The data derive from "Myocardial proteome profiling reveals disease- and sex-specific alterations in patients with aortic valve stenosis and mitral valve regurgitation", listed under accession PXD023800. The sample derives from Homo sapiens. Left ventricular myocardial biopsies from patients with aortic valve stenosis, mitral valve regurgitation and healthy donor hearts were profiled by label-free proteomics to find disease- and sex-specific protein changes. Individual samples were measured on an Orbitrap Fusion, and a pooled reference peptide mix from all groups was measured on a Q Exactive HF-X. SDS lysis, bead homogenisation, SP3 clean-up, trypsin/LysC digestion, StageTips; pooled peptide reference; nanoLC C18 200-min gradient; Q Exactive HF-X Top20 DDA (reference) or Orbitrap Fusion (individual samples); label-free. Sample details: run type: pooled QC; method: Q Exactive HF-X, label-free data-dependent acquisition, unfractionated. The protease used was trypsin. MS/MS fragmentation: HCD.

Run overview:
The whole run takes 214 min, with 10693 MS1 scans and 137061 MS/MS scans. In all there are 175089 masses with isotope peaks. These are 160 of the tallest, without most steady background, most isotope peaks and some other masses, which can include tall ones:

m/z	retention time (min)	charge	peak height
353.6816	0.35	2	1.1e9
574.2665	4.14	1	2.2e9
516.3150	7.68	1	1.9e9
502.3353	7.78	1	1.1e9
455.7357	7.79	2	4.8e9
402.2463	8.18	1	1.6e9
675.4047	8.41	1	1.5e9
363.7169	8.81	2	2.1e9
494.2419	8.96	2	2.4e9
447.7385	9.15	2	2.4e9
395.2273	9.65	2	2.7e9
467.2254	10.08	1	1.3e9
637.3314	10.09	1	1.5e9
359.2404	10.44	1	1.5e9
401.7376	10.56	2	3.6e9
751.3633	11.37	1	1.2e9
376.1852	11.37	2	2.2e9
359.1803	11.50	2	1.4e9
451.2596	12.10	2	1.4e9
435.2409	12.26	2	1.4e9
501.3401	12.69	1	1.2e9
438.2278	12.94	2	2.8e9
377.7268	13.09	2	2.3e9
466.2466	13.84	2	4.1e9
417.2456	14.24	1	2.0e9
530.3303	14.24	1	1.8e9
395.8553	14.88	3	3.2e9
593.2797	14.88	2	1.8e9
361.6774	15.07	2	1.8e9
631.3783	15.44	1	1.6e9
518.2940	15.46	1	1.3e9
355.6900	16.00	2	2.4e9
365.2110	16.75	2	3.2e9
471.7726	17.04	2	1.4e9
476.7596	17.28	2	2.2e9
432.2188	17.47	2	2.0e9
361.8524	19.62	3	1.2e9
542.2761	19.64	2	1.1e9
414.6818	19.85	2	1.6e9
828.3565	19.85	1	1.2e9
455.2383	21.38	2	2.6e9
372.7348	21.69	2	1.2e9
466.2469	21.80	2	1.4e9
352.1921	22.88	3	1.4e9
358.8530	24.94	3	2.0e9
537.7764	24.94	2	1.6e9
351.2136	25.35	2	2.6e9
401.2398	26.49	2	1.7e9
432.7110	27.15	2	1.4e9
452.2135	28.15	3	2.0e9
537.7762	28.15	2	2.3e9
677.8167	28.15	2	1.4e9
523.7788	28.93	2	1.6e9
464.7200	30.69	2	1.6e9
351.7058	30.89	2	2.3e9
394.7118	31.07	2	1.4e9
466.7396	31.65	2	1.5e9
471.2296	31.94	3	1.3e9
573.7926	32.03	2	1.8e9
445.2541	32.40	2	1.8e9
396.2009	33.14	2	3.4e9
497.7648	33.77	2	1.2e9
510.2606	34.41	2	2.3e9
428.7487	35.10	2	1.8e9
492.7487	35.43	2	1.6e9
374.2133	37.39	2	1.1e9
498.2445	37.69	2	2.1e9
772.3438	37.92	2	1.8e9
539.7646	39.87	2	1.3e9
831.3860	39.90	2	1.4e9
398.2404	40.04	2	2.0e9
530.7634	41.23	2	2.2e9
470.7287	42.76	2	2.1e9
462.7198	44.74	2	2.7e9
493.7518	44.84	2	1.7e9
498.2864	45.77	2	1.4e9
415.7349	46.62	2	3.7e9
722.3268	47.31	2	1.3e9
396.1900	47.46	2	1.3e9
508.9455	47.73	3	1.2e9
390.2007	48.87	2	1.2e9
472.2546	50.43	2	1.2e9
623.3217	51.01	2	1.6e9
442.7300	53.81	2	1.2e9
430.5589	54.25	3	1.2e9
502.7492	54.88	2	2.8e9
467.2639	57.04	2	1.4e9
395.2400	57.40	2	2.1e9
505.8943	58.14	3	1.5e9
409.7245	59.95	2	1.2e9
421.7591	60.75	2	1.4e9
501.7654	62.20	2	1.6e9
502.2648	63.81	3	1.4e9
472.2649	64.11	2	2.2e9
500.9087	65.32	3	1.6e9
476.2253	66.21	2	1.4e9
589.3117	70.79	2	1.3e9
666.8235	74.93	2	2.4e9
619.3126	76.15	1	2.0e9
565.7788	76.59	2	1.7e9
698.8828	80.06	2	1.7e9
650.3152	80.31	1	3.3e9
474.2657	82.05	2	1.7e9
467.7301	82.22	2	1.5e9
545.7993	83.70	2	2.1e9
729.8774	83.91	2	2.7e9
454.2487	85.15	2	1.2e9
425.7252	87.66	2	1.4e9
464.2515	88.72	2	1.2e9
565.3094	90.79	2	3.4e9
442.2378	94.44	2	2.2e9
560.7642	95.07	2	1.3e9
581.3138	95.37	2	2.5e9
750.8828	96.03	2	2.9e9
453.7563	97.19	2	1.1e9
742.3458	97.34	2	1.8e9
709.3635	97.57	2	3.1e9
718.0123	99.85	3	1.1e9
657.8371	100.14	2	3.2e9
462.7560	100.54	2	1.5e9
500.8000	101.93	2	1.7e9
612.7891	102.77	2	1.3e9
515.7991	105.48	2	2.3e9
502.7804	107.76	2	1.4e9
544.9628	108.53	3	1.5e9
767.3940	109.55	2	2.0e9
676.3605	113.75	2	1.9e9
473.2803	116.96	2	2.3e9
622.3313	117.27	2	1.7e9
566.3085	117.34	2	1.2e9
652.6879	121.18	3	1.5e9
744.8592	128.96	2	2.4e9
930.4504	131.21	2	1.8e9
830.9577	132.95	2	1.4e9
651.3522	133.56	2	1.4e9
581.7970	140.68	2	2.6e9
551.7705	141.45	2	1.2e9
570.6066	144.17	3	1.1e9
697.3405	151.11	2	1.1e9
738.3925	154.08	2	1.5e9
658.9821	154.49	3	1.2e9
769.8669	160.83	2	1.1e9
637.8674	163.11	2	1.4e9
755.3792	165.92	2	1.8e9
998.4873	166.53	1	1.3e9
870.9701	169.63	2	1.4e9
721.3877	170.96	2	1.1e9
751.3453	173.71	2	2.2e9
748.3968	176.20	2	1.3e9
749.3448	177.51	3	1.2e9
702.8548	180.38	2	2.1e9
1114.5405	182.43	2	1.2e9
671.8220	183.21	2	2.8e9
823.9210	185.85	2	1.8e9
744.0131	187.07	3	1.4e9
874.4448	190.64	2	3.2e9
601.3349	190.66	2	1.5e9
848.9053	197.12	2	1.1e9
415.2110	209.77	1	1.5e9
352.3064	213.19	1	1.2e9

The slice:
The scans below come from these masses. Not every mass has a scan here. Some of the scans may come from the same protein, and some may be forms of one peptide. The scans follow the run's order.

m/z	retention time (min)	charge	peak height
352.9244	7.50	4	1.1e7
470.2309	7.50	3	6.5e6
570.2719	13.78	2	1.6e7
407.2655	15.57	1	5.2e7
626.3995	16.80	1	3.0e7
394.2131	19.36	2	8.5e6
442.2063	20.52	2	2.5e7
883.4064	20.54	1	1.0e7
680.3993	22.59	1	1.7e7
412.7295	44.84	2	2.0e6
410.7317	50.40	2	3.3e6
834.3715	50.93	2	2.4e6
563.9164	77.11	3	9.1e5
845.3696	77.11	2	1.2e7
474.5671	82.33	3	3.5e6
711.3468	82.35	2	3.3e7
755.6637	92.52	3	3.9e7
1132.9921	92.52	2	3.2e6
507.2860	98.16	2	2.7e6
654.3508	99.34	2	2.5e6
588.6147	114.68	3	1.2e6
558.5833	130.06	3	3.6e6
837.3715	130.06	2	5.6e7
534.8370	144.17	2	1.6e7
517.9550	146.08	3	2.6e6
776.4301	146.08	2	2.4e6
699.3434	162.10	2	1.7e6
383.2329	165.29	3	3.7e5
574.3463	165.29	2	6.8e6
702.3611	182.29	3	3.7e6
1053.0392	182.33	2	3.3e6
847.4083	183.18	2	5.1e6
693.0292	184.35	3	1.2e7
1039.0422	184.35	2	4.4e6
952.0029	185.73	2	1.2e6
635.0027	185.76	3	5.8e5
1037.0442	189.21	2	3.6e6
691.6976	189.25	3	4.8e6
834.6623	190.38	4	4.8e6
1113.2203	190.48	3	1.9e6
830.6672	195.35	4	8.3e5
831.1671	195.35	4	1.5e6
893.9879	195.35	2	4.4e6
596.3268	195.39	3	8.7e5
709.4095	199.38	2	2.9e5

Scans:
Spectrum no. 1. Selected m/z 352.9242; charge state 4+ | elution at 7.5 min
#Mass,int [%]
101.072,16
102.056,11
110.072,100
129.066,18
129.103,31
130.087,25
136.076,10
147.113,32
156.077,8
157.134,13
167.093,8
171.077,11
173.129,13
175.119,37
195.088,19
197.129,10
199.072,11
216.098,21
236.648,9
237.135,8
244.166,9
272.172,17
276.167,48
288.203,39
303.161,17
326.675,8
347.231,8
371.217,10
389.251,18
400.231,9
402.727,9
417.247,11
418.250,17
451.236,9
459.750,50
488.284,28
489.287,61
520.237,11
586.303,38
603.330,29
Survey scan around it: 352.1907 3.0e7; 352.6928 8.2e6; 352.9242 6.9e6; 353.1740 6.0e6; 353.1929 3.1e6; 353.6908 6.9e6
Candidates:
  AGHNQC[Carbamidomethyl]SGHLTVK | probable
Annotated peaks: 101.072 = a2 | 110.072 = H immonium | 129.066 = b2 | 129.103 = y1-H2O | 130.087 = y1-NH3 | 147.113 = y1 | 347.231 = y3 | 371.217 = y7^2 | 451.236 = y8^2

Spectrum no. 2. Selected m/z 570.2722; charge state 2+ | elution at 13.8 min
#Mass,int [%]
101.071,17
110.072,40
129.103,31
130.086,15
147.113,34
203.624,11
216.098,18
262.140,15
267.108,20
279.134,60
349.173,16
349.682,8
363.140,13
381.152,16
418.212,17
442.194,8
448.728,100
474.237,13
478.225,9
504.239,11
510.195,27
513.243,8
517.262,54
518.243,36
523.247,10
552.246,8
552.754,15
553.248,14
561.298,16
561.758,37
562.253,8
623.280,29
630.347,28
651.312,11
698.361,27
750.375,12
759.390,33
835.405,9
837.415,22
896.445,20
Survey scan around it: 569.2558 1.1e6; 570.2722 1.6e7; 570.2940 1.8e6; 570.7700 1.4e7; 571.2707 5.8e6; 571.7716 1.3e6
Candidates:
  NEHELPASDK | secure
Annotated peaks: 110.072 = H immonium | 129.103 = y1-H2O | 130.086 = y1-NH3 | 147.113 = y1 | 216.098 = a2 | 262.140 = y2 | 267.108 = int EH | 349.173 = y3 | 363.140 = b3-H2O | 381.152 = b3 | 448.728 = y8^2 | 504.239 = y9-H2O^2 | 510.195 = b4 | 517.262 = y5 | 561.758 = prec-NH3^2 | 623.280 = b5 | 630.347 = y6 | 759.390 = y7 | 896.445 = y8

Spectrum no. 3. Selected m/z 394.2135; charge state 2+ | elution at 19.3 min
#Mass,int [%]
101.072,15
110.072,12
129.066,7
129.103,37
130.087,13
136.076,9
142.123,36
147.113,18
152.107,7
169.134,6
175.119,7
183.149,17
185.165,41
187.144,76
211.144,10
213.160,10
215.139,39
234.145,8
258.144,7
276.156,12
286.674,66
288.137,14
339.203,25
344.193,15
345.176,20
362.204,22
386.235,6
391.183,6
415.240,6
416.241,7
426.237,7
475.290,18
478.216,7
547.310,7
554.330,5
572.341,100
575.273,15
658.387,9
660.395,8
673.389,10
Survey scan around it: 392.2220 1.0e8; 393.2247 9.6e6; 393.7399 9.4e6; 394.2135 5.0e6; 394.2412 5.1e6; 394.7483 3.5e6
Candidates:
  LVPSDEK | secure
Annotated peaks: 129.103 = y1-H2O | 130.087 = y1-NH3 | 147.113 = y1 | 185.165 = a2 | 213.160 = b2 | 258.144 = y2-H2O | 276.156 = y2 | 288.137 = y5^2 | 391.183 = y3 | 478.216 = y4 | 575.273 = y5

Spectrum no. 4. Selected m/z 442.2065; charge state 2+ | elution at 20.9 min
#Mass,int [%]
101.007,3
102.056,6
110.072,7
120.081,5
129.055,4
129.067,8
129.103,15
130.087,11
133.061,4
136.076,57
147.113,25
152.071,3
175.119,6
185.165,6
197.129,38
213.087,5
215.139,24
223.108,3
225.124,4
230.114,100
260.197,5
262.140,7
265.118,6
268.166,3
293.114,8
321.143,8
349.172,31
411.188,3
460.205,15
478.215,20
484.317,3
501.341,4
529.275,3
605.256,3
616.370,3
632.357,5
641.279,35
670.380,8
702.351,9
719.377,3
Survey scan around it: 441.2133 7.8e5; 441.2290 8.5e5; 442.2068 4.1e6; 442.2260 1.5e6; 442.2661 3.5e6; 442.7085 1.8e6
Candidates:
  EIYESDK | secure
Annotated peaks: 102.056 = a1 | 129.103 = y1-H2O | 130.087 = y1-NH3 | 136.076 = Y immonium | 147.113 = y1 | 215.139 = a2 | 225.124 = b2-H2O | 262.140 = y2 | 265.118 = int YE-CO | 293.114 = int YE | 321.143 = y5^2 | 349.172 = y3 | 460.205 = y4-H2O | 478.215 = y4 | 641.279 = y5

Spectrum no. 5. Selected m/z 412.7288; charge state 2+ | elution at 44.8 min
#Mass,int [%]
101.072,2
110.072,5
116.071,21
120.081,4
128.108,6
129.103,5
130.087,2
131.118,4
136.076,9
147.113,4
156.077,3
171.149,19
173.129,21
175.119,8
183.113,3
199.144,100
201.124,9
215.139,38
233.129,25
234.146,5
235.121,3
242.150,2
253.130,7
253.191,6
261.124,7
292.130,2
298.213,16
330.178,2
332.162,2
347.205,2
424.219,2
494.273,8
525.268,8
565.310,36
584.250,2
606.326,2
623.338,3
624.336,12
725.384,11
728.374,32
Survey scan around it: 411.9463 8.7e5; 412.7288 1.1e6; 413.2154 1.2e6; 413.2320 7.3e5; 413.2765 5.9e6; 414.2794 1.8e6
Candidates:
  VTVTW[Trp->Kynurenin]SK | probable
Annotated peaks: 129.103 = y1-H2O | 130.087 = y1-NH3 | 147.113 = y1 | 173.129 = a2 | 183.113 = b2-H2O | 201.124 = b2 | 234.146 = y2 | 424.219 = y3 | 525.268 = y4 | 606.326 = y5-H2O | 624.336 = y5 | 725.384 = y6

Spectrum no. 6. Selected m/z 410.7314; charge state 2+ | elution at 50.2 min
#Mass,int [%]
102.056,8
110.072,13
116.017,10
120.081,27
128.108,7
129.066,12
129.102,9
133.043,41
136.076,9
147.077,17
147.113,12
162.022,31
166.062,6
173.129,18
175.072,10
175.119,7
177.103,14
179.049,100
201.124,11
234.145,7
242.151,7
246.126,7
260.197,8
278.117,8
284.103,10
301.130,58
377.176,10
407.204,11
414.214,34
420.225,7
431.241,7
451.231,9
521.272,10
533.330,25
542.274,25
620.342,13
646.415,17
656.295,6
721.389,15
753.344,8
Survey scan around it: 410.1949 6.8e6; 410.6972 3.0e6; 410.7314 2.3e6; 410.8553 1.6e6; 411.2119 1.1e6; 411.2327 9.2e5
Compared with scan 5, this peptide measures about 3.99 Da lighter. Shared peaks include that scan's b2, y1 and y2. Shifted by that mass: scan 5's y3 to 420.225, y4 to 521.272, y5 to 620.342, y6 to 721.389.
Candidates:
  VTVTWSK | probable
Annotated peaks: 129.102 = y1-H2O | 147.113 = y1 | 173.129 = a2 | 201.124 = b2 | 234.145 = y2 | 420.225 = y3 | 521.272 = y4 | 620.342 = y5 | 721.389 = y6

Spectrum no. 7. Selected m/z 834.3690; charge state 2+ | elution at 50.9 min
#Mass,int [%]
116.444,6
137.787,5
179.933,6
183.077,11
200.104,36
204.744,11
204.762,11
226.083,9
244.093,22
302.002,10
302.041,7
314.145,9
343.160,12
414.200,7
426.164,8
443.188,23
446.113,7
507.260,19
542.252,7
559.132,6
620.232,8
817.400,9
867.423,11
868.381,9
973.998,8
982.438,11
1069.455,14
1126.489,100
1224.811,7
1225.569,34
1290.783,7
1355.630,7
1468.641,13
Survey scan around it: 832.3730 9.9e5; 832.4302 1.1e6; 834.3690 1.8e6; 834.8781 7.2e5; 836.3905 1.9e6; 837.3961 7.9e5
Candidates:
  AQNEVGSDTC[Carbamidomethyl]VC[Carbamidomethyl]TVK | secure
Annotated peaks: 183.077 = b2-NH3 | 200.104 = b2 | 226.083 = int NE-H2O | 244.093 = int NE | 314.145 = b3 | 343.160 = int NEV | 426.164 = b4-NH3 | 443.188 = b4 | 507.260 = y4 | 542.252 = b5 | 867.423 = y7 | 982.438 = y8 | 1069.455 = y9 | 1126.489 = y10 | 1225.569 = y11 | 1468.641 = y13

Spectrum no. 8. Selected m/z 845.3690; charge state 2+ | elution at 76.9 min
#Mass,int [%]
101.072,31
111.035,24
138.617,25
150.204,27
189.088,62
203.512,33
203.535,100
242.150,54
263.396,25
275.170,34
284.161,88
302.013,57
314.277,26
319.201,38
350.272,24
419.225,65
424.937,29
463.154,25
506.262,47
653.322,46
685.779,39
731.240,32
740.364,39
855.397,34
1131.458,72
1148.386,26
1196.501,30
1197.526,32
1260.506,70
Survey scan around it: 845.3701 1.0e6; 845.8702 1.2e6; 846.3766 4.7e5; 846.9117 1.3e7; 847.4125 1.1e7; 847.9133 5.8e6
Candidates:
  TSLQEEM[Oxidation]DSFSGSQK | secure
Annotated peaks: 101.072 = Q immonium | 189.088 = b2 | 242.150 = int LQ | 275.170 = y2 | 284.161 = b3-H2O | 419.225 = y4 | 506.262 = y5 | 653.322 = y6 | 685.779 = y12-H2O^2 | 740.364 = y7 | 855.397 = y8 | 1131.458 = y10 | 1196.501 = y11-CH4SO | 1260.506 = y11

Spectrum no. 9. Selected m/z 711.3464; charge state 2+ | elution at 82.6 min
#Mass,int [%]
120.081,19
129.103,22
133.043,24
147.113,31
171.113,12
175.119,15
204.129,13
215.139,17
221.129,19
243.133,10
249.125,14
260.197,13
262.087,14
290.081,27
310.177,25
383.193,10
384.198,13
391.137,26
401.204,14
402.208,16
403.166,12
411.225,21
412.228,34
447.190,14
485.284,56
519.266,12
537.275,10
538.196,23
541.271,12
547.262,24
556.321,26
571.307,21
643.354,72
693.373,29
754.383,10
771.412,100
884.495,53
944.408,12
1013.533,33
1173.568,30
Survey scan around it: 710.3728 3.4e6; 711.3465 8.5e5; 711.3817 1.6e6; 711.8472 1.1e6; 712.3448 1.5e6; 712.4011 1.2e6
Candidates:
  FTC[Carbamidomethyl]EIQSAPNVR | secure
Annotated peaks: 120.081 = F immonium | 133.043 = C(cam) immonium | 175.119 = y1 | 215.139 = int EI-CO | 221.129 = a2 | 243.133 = int EI | 249.125 = b2 | 262.087 = int TC[Carbamidomethyl] | 290.081 = int C[Carbamidomethyl]E | 403.166 = int C[Carbamidomethyl]EI | 485.284 = y4 | 538.196 = b4 | 556.321 = y5 | 643.354 = y6 | 754.383 = y7-NH3 | 771.412 = y7 | 884.495 = y8 | 1013.533 = y9 | 1173.568 = y10

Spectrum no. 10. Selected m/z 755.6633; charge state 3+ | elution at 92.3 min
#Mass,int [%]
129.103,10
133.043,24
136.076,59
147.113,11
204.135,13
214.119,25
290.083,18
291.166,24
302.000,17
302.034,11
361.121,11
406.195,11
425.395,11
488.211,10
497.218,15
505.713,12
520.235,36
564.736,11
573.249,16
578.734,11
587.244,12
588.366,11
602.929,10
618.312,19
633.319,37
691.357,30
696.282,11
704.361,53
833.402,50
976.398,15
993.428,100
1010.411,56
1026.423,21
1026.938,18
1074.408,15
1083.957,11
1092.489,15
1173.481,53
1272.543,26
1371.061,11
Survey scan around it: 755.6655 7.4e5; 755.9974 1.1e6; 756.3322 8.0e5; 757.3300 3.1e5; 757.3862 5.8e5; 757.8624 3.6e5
Candidates:
  VNTEDHQGEYVC[Carbamidomethyl]EALNDSGK | secure
Annotated peaks: 129.103 = y1-H2O | 133.043 = C(cam) immonium | 136.076 = Y immonium | 147.113 = y1 | 204.135 = y2 | 214.119 = b2 | 291.166 = y3 | 406.195 = y4 | 488.211 = y9-H2O^2 | 497.218 = y9^2 | 505.713 = b9^2 | 520.235 = y5 | 578.734 = b10-NH3^2 | 587.244 = b10^2 | 633.319 = y6 | 696.282 = b6 | 704.361 = y7 | 833.402 = y8 | 976.398 = y9-NH3 | 993.428 = y9 | 1010.411 = b9 | 1026.423 = y18^2 | 1092.489 = y10 | 1173.481 = b10 | 1272.543 = b11

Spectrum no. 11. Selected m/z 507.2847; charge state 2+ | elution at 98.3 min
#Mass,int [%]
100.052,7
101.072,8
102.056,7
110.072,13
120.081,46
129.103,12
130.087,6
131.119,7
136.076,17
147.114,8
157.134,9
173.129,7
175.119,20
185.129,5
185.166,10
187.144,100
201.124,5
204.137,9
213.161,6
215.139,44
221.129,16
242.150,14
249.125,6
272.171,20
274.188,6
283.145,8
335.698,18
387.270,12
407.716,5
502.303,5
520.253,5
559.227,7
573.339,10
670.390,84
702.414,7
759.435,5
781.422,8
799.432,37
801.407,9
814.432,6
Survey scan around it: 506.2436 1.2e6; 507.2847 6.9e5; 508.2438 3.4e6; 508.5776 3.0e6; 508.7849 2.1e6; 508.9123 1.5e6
Candidates:
  TLEPADIVR | secure
Annotated peaks: 102.056 = E immonium | 175.119 = y1 | 185.166 = int IV-CO | 187.144 = a2 | 213.161 = int IV | 215.139 = b2 | 274.188 = y2 | 335.698 = y6^2 | 387.270 = y3 | 502.303 = y4 | 573.339 = y5 | 670.390 = y6 | 781.422 = y7-H2O | 799.432 = y7

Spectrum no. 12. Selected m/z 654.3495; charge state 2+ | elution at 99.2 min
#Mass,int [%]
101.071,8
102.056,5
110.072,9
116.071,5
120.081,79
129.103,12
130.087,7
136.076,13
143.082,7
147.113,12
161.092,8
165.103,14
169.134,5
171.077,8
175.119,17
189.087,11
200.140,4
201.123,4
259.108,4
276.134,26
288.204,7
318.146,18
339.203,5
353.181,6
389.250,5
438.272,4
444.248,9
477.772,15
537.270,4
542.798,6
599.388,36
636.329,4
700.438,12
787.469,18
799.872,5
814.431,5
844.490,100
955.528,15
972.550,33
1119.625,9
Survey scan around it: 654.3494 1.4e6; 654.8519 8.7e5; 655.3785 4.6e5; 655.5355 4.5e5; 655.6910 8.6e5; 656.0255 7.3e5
Candidates:
  STFQGSTPLTIR | secure
Annotated peaks: 101.071 = Q immonium | 120.081 = F immonium | 161.092 = a2 | 171.077 = b2-H2O | 175.119 = y1 | 189.087 = b2 | 276.134 = int FQ | 288.204 = y2 | 318.146 = b3-H2O | 389.250 = y3 | 477.772 = y9-H2O^2 | 599.388 = y5 | 700.438 = y6 | 787.469 = y7 | 844.490 = y8 | 955.528 = y9-NH3 | 972.550 = y9 | 1119.625 = y10

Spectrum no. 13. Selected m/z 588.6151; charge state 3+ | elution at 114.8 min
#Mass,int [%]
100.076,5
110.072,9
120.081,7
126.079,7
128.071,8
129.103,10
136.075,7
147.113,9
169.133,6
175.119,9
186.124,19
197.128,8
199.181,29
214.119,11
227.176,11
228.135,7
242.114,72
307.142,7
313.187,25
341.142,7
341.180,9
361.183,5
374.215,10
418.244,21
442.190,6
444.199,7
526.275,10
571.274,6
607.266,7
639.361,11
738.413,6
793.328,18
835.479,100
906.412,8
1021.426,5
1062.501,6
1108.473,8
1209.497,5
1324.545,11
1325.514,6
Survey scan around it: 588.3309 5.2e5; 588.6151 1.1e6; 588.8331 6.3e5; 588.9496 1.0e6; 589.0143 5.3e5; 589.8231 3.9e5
Candidates:
  ILNVDTSDIGEYHC[Carbamidomethyl]K | secure
Annotated peaks: 110.072 = H immonium | 129.103 = y1-H2O | 136.075 = Y immonium | 147.113 = y1 | 199.181 = a2 | 227.176 = b2 | 307.142 = y2 | 444.199 = y3 | 607.266 = y4 | 793.328 = y6 | 906.412 = y7 | 1021.426 = y8 | 1108.473 = y9 | 1209.497 = y10 | 1324.545 = y11

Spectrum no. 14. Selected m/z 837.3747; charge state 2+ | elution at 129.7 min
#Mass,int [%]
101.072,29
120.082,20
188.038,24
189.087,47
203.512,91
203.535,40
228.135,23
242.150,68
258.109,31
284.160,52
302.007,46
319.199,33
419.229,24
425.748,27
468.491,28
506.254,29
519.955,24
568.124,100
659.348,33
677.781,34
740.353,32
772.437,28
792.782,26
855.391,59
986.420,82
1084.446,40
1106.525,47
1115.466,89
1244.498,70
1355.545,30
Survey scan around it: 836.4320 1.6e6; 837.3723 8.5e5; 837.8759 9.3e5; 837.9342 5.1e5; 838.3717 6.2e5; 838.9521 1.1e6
Relative to scan 8, this peptide measures about 15.99 Da lighter. Shared peaks include that scan's b2, y4, y5, y7 and y8. Shifted by that mass: that scan's y10 to 1115.466, y11 to 1244.498.
Candidates:
  TSLQEEMDSFSGSQK | secure
Annotated peaks: 101.072 = Q immonium | 120.082 = F immonium | 189.087 = b2 | 242.150 = int LQ | 258.109 = int QE | 284.160 = b3-H2O | 419.229 = y4 | 506.254 = y5 | 677.781 = y12-H2O^2 | 740.353 = y7 | 855.391 = y8 | 986.420 = y9 | 1115.466 = y10 | 1244.498 = y11 | 1355.545 = y12-NH3

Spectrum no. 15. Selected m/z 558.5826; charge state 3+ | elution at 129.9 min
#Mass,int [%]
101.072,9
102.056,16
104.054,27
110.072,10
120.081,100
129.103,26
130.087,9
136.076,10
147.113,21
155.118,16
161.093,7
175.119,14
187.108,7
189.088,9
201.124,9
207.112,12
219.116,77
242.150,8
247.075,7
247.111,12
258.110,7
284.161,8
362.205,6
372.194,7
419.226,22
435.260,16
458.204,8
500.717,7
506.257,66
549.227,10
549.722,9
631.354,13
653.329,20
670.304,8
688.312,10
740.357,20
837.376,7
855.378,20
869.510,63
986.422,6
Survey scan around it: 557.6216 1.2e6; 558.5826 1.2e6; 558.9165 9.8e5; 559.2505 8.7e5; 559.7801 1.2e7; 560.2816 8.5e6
The same neutral mass as scan 14, in a different charge state and at about the same time. The peaks in common include that scan's b2, y4, y5, y7, y8 and y9.
Candidates:
  TSLQEEMDSFSGSQK | secure
Annotated peaks: 101.072 = Q immonium | 102.056 = E immonium | 104.054 = M immonium | 120.081 = F immonium | 129.103 = y1-H2O | 130.087 = y1-NH3 | 147.113 = y1 | 161.093 = a2 | 189.088 = b2 | 201.124 = int SL | 242.150 = int LQ | 247.075 = int MD | 258.110 = int QE | 284.161 = b3-H2O | 362.205 = y3 | 419.226 = y4 | 506.257 = y5 | 549.227 = y10-H2O^2 | 549.722 = y10-NH3^2 | 653.329 = y6 | 670.304 = b6-H2O | 688.312 = b6 | 740.357 = y7 | 837.376 = y8-H2O | 855.378 = y8 | 986.422 = y9

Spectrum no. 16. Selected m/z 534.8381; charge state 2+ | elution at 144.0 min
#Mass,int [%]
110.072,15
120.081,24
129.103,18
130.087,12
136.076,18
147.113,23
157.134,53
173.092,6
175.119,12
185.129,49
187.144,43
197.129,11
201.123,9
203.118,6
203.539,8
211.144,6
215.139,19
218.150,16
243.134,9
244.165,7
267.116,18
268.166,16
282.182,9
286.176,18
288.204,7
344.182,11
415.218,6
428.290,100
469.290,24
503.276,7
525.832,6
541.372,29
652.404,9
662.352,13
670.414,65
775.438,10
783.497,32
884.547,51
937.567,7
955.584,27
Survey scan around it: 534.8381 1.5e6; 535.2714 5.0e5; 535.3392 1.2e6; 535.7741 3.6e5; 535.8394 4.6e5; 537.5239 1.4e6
Candidates:
  IATLEIPLAK | secure
Annotated peaks: 129.103 = y1-H2O | 130.087 = y1-NH3 | 147.113 = y1 | 157.134 = a2 | 173.092 = int AT | 185.129 = b2 | 187.144 = int TL-CO | 197.129 = int TL-H2O | 201.123 = y2-NH3 | 211.144 = int IP | 215.139 = int TL | 218.150 = y2 | 243.134 = int LE | 268.166 = b3-H2O | 282.182 = int PLA | 286.176 = b3 | 344.182 = int TLE | 415.218 = int ATLE | 428.290 = y4 | 469.290 = y9-H2O^2 | 525.832 = prec-H2O^2 | 541.372 = y5 | 652.404 = y6-H2O | 670.414 = y6 | 783.497 = y7 | 884.547 = y8 | 937.567 = y9-H2O | 955.584 = y9

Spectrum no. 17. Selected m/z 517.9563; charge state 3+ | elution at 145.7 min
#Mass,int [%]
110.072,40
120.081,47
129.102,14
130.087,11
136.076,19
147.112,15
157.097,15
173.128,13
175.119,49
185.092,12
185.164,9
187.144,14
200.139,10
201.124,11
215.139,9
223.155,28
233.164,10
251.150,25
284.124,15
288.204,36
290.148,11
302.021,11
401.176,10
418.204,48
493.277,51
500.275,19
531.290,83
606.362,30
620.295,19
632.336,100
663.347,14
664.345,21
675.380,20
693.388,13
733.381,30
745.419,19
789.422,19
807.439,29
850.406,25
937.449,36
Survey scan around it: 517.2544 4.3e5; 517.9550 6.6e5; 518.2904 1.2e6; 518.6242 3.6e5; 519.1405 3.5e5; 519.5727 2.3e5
Candidates:
  HILELSNLTIQDR | secure
Annotated peaks: 110.072 = H immonium | 173.128 = int LS-CO | 175.119 = y1 | 187.144 = int LT-CO | 201.124 = int LS | 215.139 = int LT | 223.155 = a2 | 251.150 = b2 | 290.148 = y2 | 401.176 = y3-NH3 | 418.204 = y3 | 493.277 = b4 | 531.290 = y4 | 606.362 = b5 | 632.336 = y5 | 675.380 = b6-H2O | 693.388 = b6 | 745.419 = y6 | 789.422 = b7-H2O | 807.439 = b7

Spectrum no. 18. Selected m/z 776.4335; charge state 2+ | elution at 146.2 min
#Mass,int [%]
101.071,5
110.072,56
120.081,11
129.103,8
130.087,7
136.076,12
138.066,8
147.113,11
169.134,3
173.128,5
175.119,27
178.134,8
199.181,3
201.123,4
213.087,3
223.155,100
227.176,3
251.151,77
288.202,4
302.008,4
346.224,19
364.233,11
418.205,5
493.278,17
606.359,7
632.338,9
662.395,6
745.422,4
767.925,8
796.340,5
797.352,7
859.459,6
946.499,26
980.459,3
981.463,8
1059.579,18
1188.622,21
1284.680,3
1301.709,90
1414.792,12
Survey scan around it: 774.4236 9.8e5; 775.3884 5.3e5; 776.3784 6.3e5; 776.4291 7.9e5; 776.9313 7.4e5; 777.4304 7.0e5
The same neutral mass as scan 17, at another charge. The peaks in common include scan 17's b2, b4, b5, y1, y3, y5 and y6.
Candidates:
  HILELSNLTIQDR | probable
Annotated peaks: 101.071 = Q immonium | 110.072 = H immonium | 173.128 = int LS-CO | 175.119 = y1 | 199.181 = int IL-CO | 201.123 = int LS | 223.155 = a2 | 227.176 = int IL | 251.151 = b2 | 346.224 = b3-H2O | 364.233 = b3 | 418.205 = y3 | 493.278 = b4 | 606.359 = b5 | 632.338 = y5 | 745.422 = y6 | 859.459 = y7 | 946.499 = y8 | 1059.579 = y9 | 1188.622 = y10 | 1284.680 = y11-NH3 | 1301.709 = y11 | 1414.792 = y12

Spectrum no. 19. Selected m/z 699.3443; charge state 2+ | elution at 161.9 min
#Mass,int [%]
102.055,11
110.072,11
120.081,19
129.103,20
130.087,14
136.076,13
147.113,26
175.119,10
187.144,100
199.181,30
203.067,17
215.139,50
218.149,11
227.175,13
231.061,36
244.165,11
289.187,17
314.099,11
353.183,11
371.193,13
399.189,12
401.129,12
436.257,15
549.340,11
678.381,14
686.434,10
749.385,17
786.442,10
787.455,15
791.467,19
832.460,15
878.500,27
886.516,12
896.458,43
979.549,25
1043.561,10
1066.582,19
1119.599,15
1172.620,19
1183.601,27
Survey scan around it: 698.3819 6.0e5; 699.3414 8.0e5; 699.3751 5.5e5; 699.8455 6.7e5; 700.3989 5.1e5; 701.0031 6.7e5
Candidates:
  DDTSTSLELFAAK | secure
Annotated peaks: 102.055 = E immonium | 120.081 = F immonium | 129.103 = y1-H2O | 130.087 = y1-NH3 | 147.113 = y1 | 203.067 = a2 | 218.149 = y2 | 231.061 = b2 | 289.187 = y3 | 314.099 = b3-H2O | 401.129 = b4-H2O | 436.257 = y4 | 549.340 = y5 | 678.381 = y6 | 791.467 = y7 | 878.500 = y8 | 979.549 = y9 | 1066.582 = y10

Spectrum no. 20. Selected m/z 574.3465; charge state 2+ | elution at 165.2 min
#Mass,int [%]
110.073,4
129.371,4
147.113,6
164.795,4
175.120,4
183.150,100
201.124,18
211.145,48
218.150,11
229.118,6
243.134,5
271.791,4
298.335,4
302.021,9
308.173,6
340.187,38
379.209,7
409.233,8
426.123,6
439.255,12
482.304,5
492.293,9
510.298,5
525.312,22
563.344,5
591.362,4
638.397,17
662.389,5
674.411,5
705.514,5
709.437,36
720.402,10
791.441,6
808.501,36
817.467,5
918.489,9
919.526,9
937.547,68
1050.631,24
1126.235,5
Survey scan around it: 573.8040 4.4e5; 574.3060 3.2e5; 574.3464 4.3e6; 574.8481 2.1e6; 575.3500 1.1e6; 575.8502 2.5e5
Candidates:
  PLEVALGHLAK | secure
Annotated peaks: 110.073 = H immonium | 147.113 = y1 | 183.150 = a2 | 201.124 = y2-NH3 | 211.145 = b2 | 218.150 = y2 | 229.118 = int EV | 243.134 = int LE | 308.173 = int LGH | 340.187 = b3 | 379.209 = int ALGH | 409.233 = b8^2 | 439.255 = b4 | 492.293 = b10-H2O^2 | 510.298 = b5 | 525.312 = y5 | 638.397 = y6 | 662.389 = b7-H2O | 709.437 = y7 | 808.501 = y8 | 937.547 = y9 | 1050.631 = y10

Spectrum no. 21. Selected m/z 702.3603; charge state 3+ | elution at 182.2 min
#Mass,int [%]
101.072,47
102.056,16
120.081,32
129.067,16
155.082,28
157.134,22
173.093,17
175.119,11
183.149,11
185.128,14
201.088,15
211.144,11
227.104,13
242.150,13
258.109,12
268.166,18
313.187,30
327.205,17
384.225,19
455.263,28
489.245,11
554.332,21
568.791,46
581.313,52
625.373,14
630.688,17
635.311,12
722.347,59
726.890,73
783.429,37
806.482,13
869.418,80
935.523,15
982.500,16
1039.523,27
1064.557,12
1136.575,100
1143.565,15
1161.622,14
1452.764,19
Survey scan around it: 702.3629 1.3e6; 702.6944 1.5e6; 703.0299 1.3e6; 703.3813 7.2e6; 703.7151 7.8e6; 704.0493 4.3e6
Candidates:
  ALQAAVASEQPGLFSEW[Dioxidation]LR | probable
Annotated peaks: 101.072 = Q immonium | 102.056 = E immonium | 120.081 = F immonium | 155.082 = int PG | 157.134 = a2 | 175.119 = y1 | 185.128 = b2 | 242.150 = int LQ | 258.109 = int EQ | 268.166 = int PGL | 313.187 = b3 | 384.225 = b4 | 455.263 = b5 | 489.245 = y3-NH3 | 554.332 = b6 | 568.791 = y9^2 | 625.373 = b7 | 635.311 = y4 | 722.347 = y5 | 869.418 = y6 | 982.500 = y7 | 1039.523 = y8 | 1136.575 = y9 | 1452.764 = b15-H2O

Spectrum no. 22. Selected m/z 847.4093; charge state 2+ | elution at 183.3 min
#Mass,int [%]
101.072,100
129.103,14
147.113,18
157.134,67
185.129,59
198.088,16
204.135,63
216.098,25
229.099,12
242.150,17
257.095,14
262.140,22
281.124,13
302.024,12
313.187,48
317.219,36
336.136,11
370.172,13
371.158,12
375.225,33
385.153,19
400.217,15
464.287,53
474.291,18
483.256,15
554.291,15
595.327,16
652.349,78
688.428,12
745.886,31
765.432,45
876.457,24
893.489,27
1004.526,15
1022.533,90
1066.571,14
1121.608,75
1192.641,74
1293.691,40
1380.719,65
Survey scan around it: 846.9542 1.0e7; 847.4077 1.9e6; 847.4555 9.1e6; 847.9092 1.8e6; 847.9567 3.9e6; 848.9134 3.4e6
Candidates:
  C[Pyro-carbamidomethyl]LQDQNTYTLVIDK | uncertain
Annotated peaks: 101.072 = Q immonium | 129.103 = y1-H2O | 147.113 = y1 | 229.099 = a2 | 257.095 = b2 | 262.140 = y2 | 375.225 = y3 | 385.153 = b3 | 474.291 = y4 | 688.428 = y6 | 1066.571 = y9

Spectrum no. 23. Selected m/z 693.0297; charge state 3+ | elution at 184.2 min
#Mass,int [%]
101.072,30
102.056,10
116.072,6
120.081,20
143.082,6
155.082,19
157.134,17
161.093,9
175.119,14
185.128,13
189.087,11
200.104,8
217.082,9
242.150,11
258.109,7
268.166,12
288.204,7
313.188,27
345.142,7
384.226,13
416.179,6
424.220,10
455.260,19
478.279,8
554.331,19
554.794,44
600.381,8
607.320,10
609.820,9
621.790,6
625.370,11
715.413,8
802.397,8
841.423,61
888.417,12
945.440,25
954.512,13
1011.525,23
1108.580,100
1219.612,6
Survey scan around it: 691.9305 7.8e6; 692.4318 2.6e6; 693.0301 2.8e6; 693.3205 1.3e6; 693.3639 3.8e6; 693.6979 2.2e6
Relative to scan 21, this peptide measures about 27.99 Da lighter. Shared peaks include that scan's b2, b3, b4, b5, b6, b7 and y1. Moved by the same mass: scan 21's y4 to 607.320, y6 to 841.423, y7 to 954.512, y8 to 1011.525, y9 to 1108.580.
Candidates:
  ALQAAVASEQPGLFSEW[Trp->Kynurenin]LR | probable
Annotated peaks: 101.072 = Q immonium | 102.056 = E immonium | 120.081 = F immonium | 143.082 = int AA | 155.082 = int PG | 157.134 = a2 | 175.119 = y1 | 185.128 = b2 | 189.087 = int SE-CO | 200.104 = int QA | 217.082 = int SE | 242.150 = int LQ | 258.109 = int EQ | 268.166 = int PGL | 288.204 = y2 | 313.188 = b3 | 345.142 = int SEQ | 384.226 = b4 | 416.179 = int ASEQ | 455.260 = b5 | 478.279 = y3 | 554.331 = b6 | 554.794 = y9^2 | 607.320 = y4 | 609.820 = y10-H2O^2 | 625.370 = b7 | 841.423 = y6 | 954.512 = y7 | 1011.525 = y8 | 1108.580 = y9

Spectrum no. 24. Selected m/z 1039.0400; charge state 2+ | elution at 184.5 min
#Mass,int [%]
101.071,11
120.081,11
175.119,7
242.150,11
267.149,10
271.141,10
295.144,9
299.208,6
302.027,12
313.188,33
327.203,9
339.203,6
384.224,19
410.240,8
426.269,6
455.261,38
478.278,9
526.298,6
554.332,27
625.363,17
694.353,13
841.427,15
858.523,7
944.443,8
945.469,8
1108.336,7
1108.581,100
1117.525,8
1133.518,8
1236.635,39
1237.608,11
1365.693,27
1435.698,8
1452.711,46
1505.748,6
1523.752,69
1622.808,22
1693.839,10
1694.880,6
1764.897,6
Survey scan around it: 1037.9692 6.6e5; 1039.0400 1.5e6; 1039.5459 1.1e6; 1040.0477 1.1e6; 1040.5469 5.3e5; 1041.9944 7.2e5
Same neutral mass as scan 23, at another charge and at about the same time. The peaks in common include scan 23's b3, b4, b5, b6, b7, y1, y3 and y9.
Candidates:
  ALQAAVASEQPGLFSEW[Trp->Kynurenin]LR | probable
Annotated peaks: 101.071 = Q immonium | 120.081 = F immonium | 175.119 = y1 | 242.150 = int LQ | 271.141 = int QAA | 313.188 = b3 | 384.224 = b4 | 455.261 = b5 | 478.278 = y3 | 554.332 = b6 | 625.363 = b7 | 694.353 = y5 | 841.427 = b9 | 1108.581 = y9 | 1236.635 = b13 | 1365.693 = y11 | 1435.698 = y12-NH3 | 1452.711 = y12 | 1505.748 = y13-H2O | 1523.752 = y13 | 1622.808 = y14 | 1693.839 = y15 | 1764.897 = y16

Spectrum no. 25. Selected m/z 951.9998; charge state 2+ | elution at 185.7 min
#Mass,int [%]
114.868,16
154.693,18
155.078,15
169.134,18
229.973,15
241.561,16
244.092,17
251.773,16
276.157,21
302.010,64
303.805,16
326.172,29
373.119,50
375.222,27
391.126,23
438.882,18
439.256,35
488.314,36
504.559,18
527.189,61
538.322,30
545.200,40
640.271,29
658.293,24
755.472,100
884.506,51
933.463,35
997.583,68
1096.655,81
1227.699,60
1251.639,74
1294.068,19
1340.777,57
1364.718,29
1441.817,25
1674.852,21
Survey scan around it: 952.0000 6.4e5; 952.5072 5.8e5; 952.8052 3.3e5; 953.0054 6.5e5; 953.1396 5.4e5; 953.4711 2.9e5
Candidates:
  ENM[Oxidation]ATLMVLEPAVIVEK | secure
Annotated peaks: 244.092 = b2 | 276.157 = y2 | 373.119 = b3-H2O | 375.222 = y3 | 391.126 = b3 | 439.256 = int VLEP | 488.314 = y4 | 545.200 = b5-H2O | 658.293 = b6-H2O | 755.472 = y7 | 884.506 = y8 | 997.583 = y9 | 1096.655 = y10 | 1227.699 = y11 | 1340.777 = y12 | 1441.817 = y13

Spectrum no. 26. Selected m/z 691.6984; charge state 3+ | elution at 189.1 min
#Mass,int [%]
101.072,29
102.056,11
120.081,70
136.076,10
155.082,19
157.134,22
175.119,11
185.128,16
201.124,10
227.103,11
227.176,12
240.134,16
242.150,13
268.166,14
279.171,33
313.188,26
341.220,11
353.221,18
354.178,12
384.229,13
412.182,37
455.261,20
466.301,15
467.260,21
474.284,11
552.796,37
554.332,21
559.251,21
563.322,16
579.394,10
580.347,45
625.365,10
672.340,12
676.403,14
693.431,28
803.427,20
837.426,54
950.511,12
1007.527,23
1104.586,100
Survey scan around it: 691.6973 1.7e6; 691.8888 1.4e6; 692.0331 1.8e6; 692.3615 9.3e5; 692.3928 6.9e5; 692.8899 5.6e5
Relative to scan 24, the neutral mass is about 3.99 Da lighter. The peaks in common include scan 24's b3, b5, b6, b7 and y1. Shifted by that mass: scan 24's y3 to 474.284, y9 to 1104.586.
Candidates:
  ALQAAVASEQPGLFSEWLR | secure
Annotated peaks: 101.072 = Q immonium | 102.056 = E immonium | 120.081 = F immonium | 155.082 = int PG | 157.134 = a2 | 175.119 = y1 | 185.128 = b2 | 242.150 = int LQ | 268.166 = int PGL | 313.188 = b3 | 412.182 = int EQPG | 455.261 = b5 | 474.284 = y3 | 552.796 = y9^2 | 554.332 = b6 | 625.365 = b7 | 837.426 = y6 | 950.511 = y7 | 1007.527 = y8 | 1104.586 = y9

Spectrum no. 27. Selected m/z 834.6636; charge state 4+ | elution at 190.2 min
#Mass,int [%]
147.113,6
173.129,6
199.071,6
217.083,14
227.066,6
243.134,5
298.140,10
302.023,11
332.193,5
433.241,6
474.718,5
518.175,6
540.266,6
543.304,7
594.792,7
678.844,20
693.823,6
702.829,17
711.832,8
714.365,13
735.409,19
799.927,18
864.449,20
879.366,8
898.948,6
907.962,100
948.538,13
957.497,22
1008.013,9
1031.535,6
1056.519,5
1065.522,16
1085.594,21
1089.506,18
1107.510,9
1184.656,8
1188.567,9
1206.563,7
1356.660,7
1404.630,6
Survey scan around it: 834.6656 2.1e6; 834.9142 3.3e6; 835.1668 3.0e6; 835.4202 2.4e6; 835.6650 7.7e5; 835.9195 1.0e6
Candidates:
  EDGPM[Oxidation]IHTPLVDTVSEEGDIVHLTTSITNAK | probable
Annotated peaks: 147.113 = y1 | 217.083 = a2 | 227.066 = b2-H2O | 332.193 = y3 | 433.241 = y4 | 543.304 = y10^2 | 594.792 = b11-H2O^2 | 702.829 = b13-H2O^2 | 711.832 = b13^2 | 735.409 = y14^2 | 799.927 = y15^2 | 864.449 = y16^2 | 879.366 = b8-H2O | 898.948 = y17-H2O^2 | 907.962 = y17^2 | 948.538 = y9 | 957.497 = y18^2 | 1008.013 = y19^2 | 1056.519 = y20-H2O^2 | 1065.522 = y20^2 | 1085.594 = y10 | 1089.506 = b10-H2O | 1107.510 = b10 | 1184.656 = y11 | 1188.567 = b11-H2O | 1206.563 = b11 | 1404.630 = b13-H2O

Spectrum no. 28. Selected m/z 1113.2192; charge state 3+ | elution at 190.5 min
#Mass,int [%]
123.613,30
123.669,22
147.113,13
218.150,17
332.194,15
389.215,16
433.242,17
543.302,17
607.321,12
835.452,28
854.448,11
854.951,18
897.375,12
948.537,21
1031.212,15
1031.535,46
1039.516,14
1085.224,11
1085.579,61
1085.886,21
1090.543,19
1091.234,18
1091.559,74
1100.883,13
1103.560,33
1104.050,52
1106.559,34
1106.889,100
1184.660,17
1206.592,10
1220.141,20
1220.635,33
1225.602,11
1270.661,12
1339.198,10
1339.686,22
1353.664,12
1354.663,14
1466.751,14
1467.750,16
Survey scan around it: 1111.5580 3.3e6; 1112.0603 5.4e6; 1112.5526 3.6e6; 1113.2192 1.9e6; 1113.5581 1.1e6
Candidates:
  EDGPM[Oxidation]IHTPLVDTVSEEGDIVHLTTSITNAK with an M+2 precursor | favoured
  EDGP[Oxidation]MIHTPLVDTVSEEGDIVHLTTSITNAK with an M+2 precursor | outside chance
Annotated peaks under the best match: 147.113 = y1 | 218.150 = y2 | 332.194 = y3 | 433.242 = y4 | 543.302 = y10^2 | 835.452 = y8 | 897.375 = b8 | 948.537 = y9 | 1106.559 = prec-H2O^3 | 1106.889 = prec-NH3^3 | 1184.660 = y11 | 1206.592 = b11 | 1220.141 = y23^2 | 1220.635 = y23^2 iso1 | 1270.661 = y24^2 | 1339.198 = y25^2

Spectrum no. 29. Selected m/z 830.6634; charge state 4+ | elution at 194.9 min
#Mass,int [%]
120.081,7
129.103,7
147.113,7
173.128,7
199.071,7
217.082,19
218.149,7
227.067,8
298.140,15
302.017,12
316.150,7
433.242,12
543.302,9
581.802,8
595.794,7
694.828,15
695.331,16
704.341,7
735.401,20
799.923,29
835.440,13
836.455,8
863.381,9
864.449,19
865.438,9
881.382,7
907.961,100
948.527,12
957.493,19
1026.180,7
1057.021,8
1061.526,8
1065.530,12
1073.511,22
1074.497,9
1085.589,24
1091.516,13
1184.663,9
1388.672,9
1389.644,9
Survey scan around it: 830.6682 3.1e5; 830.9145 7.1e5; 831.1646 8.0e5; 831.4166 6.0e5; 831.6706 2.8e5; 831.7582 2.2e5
Compared with scan 27, this peptide measures about 16.00 Da lighter. Shared peaks include that scan's y10^2, y11, y14^2, y15^2, y16^2, y17^2, y18^2 and y20^2. Shifted by that mass: scan 27's b10 to 1091.516.
Candidates:
  EDGPMIHTPLVDTVSEEGDIVHLTTSITNAK | secure
Annotated peaks: 129.103 = y1-H2O | 147.113 = y1 | 217.082 = a2 | 218.149 = y2 | 227.067 = b2-H2O | 298.140 = int VDT-H2O | 316.150 = int VDT | 433.242 = y4 | 543.302 = y10^2 | 595.794 = b11^2 | 694.828 = b13-H2O^2 | 695.331 = b13-H2O^2 iso1 | 735.401 = y14^2 | 799.923 = y15^2 | 835.440 = y8 | 863.381 = b8-H2O | 864.449 = y16^2 | 881.382 = b8 | 907.961 = y17^2 | 948.527 = y9 | 957.493 = y18^2 | 1057.021 = y20-NH3^2 | 1065.530 = y20^2 | 1073.511 = b10-H2O | 1085.589 = y10 | 1091.516 = b10 | 1184.663 = y11 | 1388.672 = b13-H2O

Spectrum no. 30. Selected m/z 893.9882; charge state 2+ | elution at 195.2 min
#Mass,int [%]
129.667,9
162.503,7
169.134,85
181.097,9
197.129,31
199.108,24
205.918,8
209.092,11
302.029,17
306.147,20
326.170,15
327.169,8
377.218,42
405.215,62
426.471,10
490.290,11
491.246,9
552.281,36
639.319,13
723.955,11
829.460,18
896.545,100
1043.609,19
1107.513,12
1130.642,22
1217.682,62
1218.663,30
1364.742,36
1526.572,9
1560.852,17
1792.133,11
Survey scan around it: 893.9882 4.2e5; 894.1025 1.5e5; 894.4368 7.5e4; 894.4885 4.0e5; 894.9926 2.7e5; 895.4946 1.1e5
Candidates:
  EPPVFSSFPPIVETLK | secure
Annotated peaks: 169.134 = int PV-CO | 197.129 = int PV | 199.108 = a2 | 209.092 = b2-H2O | 306.147 = b3-H2O | 405.215 = b4-H2O | 490.290 = y4 | 552.281 = b5-H2O | 639.319 = b6-H2O | 829.460 = y15^2 | 896.545 = y8 | 1043.609 = y9 | 1130.642 = y10 | 1217.682 = y11 | 1364.742 = y12 | 1560.852 = y14

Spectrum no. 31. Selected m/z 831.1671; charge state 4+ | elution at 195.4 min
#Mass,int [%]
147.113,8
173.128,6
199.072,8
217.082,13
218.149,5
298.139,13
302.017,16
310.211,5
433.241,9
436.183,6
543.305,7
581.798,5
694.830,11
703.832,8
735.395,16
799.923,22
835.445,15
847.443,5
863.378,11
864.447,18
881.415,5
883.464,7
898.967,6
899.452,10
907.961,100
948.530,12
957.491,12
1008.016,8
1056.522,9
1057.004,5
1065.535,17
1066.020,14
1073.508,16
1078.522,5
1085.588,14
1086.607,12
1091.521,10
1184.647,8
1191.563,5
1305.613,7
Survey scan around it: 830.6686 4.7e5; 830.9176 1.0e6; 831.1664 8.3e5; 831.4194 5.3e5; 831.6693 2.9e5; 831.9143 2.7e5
Candidates:
  EDGPMIHTPLVDTVSEEGDIVHLTTSITNAK with an M+2 precursor | secure
Annotated peaks: 147.113 = y1 | 217.082 = a2 | 218.149 = y2 | 310.211 = int PLV | 433.241 = y4 | 543.305 = y10^2 | 694.830 = b13-H2O^2 | 703.832 = b13^2 | 735.395 = y14^2 | 799.923 = y15^2 | 835.445 = y8 | 847.443 = y24^3 | 863.378 = b8-H2O | 864.447 = y16^2 | 898.967 = y17-H2O^2 | 899.452 = y17-NH3^2 | 907.961 = y17^2 | 948.530 = y9 | 957.491 = y18^2 | 1008.016 = y19^2 | 1056.522 = y20-H2O^2 | 1057.004 = y20-NH3^2 | 1065.535 = y20^2 | 1073.508 = b10-H2O | 1085.588 = y10 | 1091.521 = b10 | 1184.647 = y11 | 1305.613 = b12

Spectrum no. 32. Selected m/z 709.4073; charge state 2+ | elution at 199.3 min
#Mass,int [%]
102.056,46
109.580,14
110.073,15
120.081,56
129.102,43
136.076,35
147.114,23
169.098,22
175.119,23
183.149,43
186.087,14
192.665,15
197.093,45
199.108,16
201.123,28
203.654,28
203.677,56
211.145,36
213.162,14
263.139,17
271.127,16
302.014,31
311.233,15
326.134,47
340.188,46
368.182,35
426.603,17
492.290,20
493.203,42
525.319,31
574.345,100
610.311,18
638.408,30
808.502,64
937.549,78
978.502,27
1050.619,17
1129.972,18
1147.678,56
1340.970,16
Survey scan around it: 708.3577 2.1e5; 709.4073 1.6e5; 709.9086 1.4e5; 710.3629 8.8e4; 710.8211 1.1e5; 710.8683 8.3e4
Relative to scan 20, the neutral mass is about 270.12 Da heavier. Recurring here: that scan's y1, y5, y6, y8, y9 and y10. Moved by the same mass: scan 20's b3 to 610.311 (b5 here).
Candidates:
  [Formyl]-IEPLEVALGHLAK | favoured
Annotated peaks: 102.056 = E immonium | 110.073 = H immonium | 129.102 = y1-H2O | 147.114 = y1 | 183.149 = int PL-CO | 201.123 = y2-NH3 | 211.145 = int PL | 271.127 = b2 | 340.188 = a3 | 368.182 = b3 | 525.319 = y5 | 574.345 = y11^2 | 610.311 = b5 | 638.408 = y6 | 808.502 = y8 | 937.549 = y9 | 1050.619 = y10 | 1147.678 = y11

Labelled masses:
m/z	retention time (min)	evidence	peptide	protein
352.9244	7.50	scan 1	AGHNQC[Carbamidomethyl]SGHLTVK	TTN
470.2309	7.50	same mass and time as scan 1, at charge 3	AGHNQC[Carbamidomethyl]SGHLTVK	TTN
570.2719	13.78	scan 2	NEHELPASDK	TTN
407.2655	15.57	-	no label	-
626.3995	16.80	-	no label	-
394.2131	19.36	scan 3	LVPSDEK	TTN
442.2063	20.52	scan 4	EIYESDK	TTN
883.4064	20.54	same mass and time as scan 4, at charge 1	EIYESDK	TTN
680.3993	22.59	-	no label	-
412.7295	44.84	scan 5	VTVTW[Trp->Kynurenin]SK	TTN
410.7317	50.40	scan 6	VTVTWSK	TTN
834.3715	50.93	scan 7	AQNEVGSDTC[Carbamidomethyl]VC[Carbamidomethyl]TVK	TTN
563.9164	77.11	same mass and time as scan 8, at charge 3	TSLQEEM[Oxidation]DSFSGSQK	TTN
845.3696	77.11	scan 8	TSLQEEM[Oxidation]DSFSGSQK	TTN
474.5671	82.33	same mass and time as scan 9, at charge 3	FTC[Carbamidomethyl]EIQSAPNVR	TTN
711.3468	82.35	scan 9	FTC[Carbamidomethyl]EIQSAPNVR	TTN
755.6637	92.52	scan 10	VNTEDHQGEYVC[Carbamidomethyl]EALNDSGK	TTN
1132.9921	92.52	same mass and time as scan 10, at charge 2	VNTEDHQGEYVC[Carbamidomethyl]EALNDSGK	TTN
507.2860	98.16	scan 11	TLEPADIVR	TTN
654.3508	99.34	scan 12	STFQGSTPLTIR	TTN
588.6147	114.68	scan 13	ILNVDTSDIGEYHC[Carbamidomethyl]K	TTN
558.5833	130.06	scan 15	TSLQEEMDSFSGSQK	TTN
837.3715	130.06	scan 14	TSLQEEMDSFSGSQK	TTN
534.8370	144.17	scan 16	IATLEIPLAK	TTN
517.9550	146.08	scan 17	HILELSNLTIQDR	TTN
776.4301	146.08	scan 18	HILELSNLTIQDR	TTN
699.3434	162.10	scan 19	DDTSTSLELFAAK	TTN
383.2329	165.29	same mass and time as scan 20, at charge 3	PLEVALGHLAK	TTN
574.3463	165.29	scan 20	PLEVALGHLAK	TTN
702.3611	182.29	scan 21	ALQAAVASEQPGLFSEW[Dioxidation]LR	TTN
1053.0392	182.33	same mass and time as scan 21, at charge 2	ALQAAVASEQPGLFSEW[Dioxidation]LR	TTN
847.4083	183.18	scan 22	C[Pyro-carbamidomethyl]LQDQNTYTLVIDK (only a guess)	TTN, if the peptide is right
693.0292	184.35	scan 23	ALQAAVASEQPGLFSEW[Trp->Kynurenin]LR	TTN
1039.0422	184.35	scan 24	ALQAAVASEQPGLFSEW[Trp->Kynurenin]LR	TTN
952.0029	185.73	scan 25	ENM[Oxidation]ATLMVLEPAVIVEK	TTN
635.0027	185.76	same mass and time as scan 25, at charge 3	ENM[Oxidation]ATLMVLEPAVIVEK	TTN
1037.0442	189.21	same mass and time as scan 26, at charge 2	ALQAAVASEQPGLFSEWLR	TTN
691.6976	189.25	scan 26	ALQAAVASEQPGLFSEWLR	TTN
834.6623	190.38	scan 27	EDGPM[Oxidation]IHTPLVDTVSEEGDIVHLTTSITNAK	TTN
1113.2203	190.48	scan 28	EDGPM[Oxidation]IHTPLVDTVSEEGDIVHLTTSITNAK with an M+2 precursor (site uncertain)	TTN
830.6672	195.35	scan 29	EDGPMIHTPLVDTVSEEGDIVHLTTSITNAK	TTN
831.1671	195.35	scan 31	EDGPMIHTPLVDTVSEEGDIVHLTTSITNAK with an M+2 precursor	TTN
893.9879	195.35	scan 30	EPPVFSSFPPIVETLK	TTN
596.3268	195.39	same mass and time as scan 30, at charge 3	EPPVFSSFPPIVETLK	TTN
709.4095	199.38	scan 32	[Formyl]-IEPLEVALGHLAK (uncertain)	TTN, if the peptide is right

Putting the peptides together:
- Scans 1, 2, 3, 4, 5, 6, 7, 8, 9, 10, 11, 12, 13, 14, 15, 16, 17, 18, 19, 20, 21, 23, 24, 25, 26, 27, 28, 29, 30 and 31: 20 peptides of Titin (TTN, Q8WZ42). These scans cover residues 4085-4103, 4184-4198, 4286-4316, 4326-4332, 4349-4368, 4391-4413, 4422-4428, 4533-4545, 4600-4606, 4625-4634, 4763-4771, 5154-5165, 5680-5692, 5746-5758, 6387-6396, 6442-6457, 6503-6532 and 6620-6636 of its 34350 residues. Scans 22 and 32 may belong here too.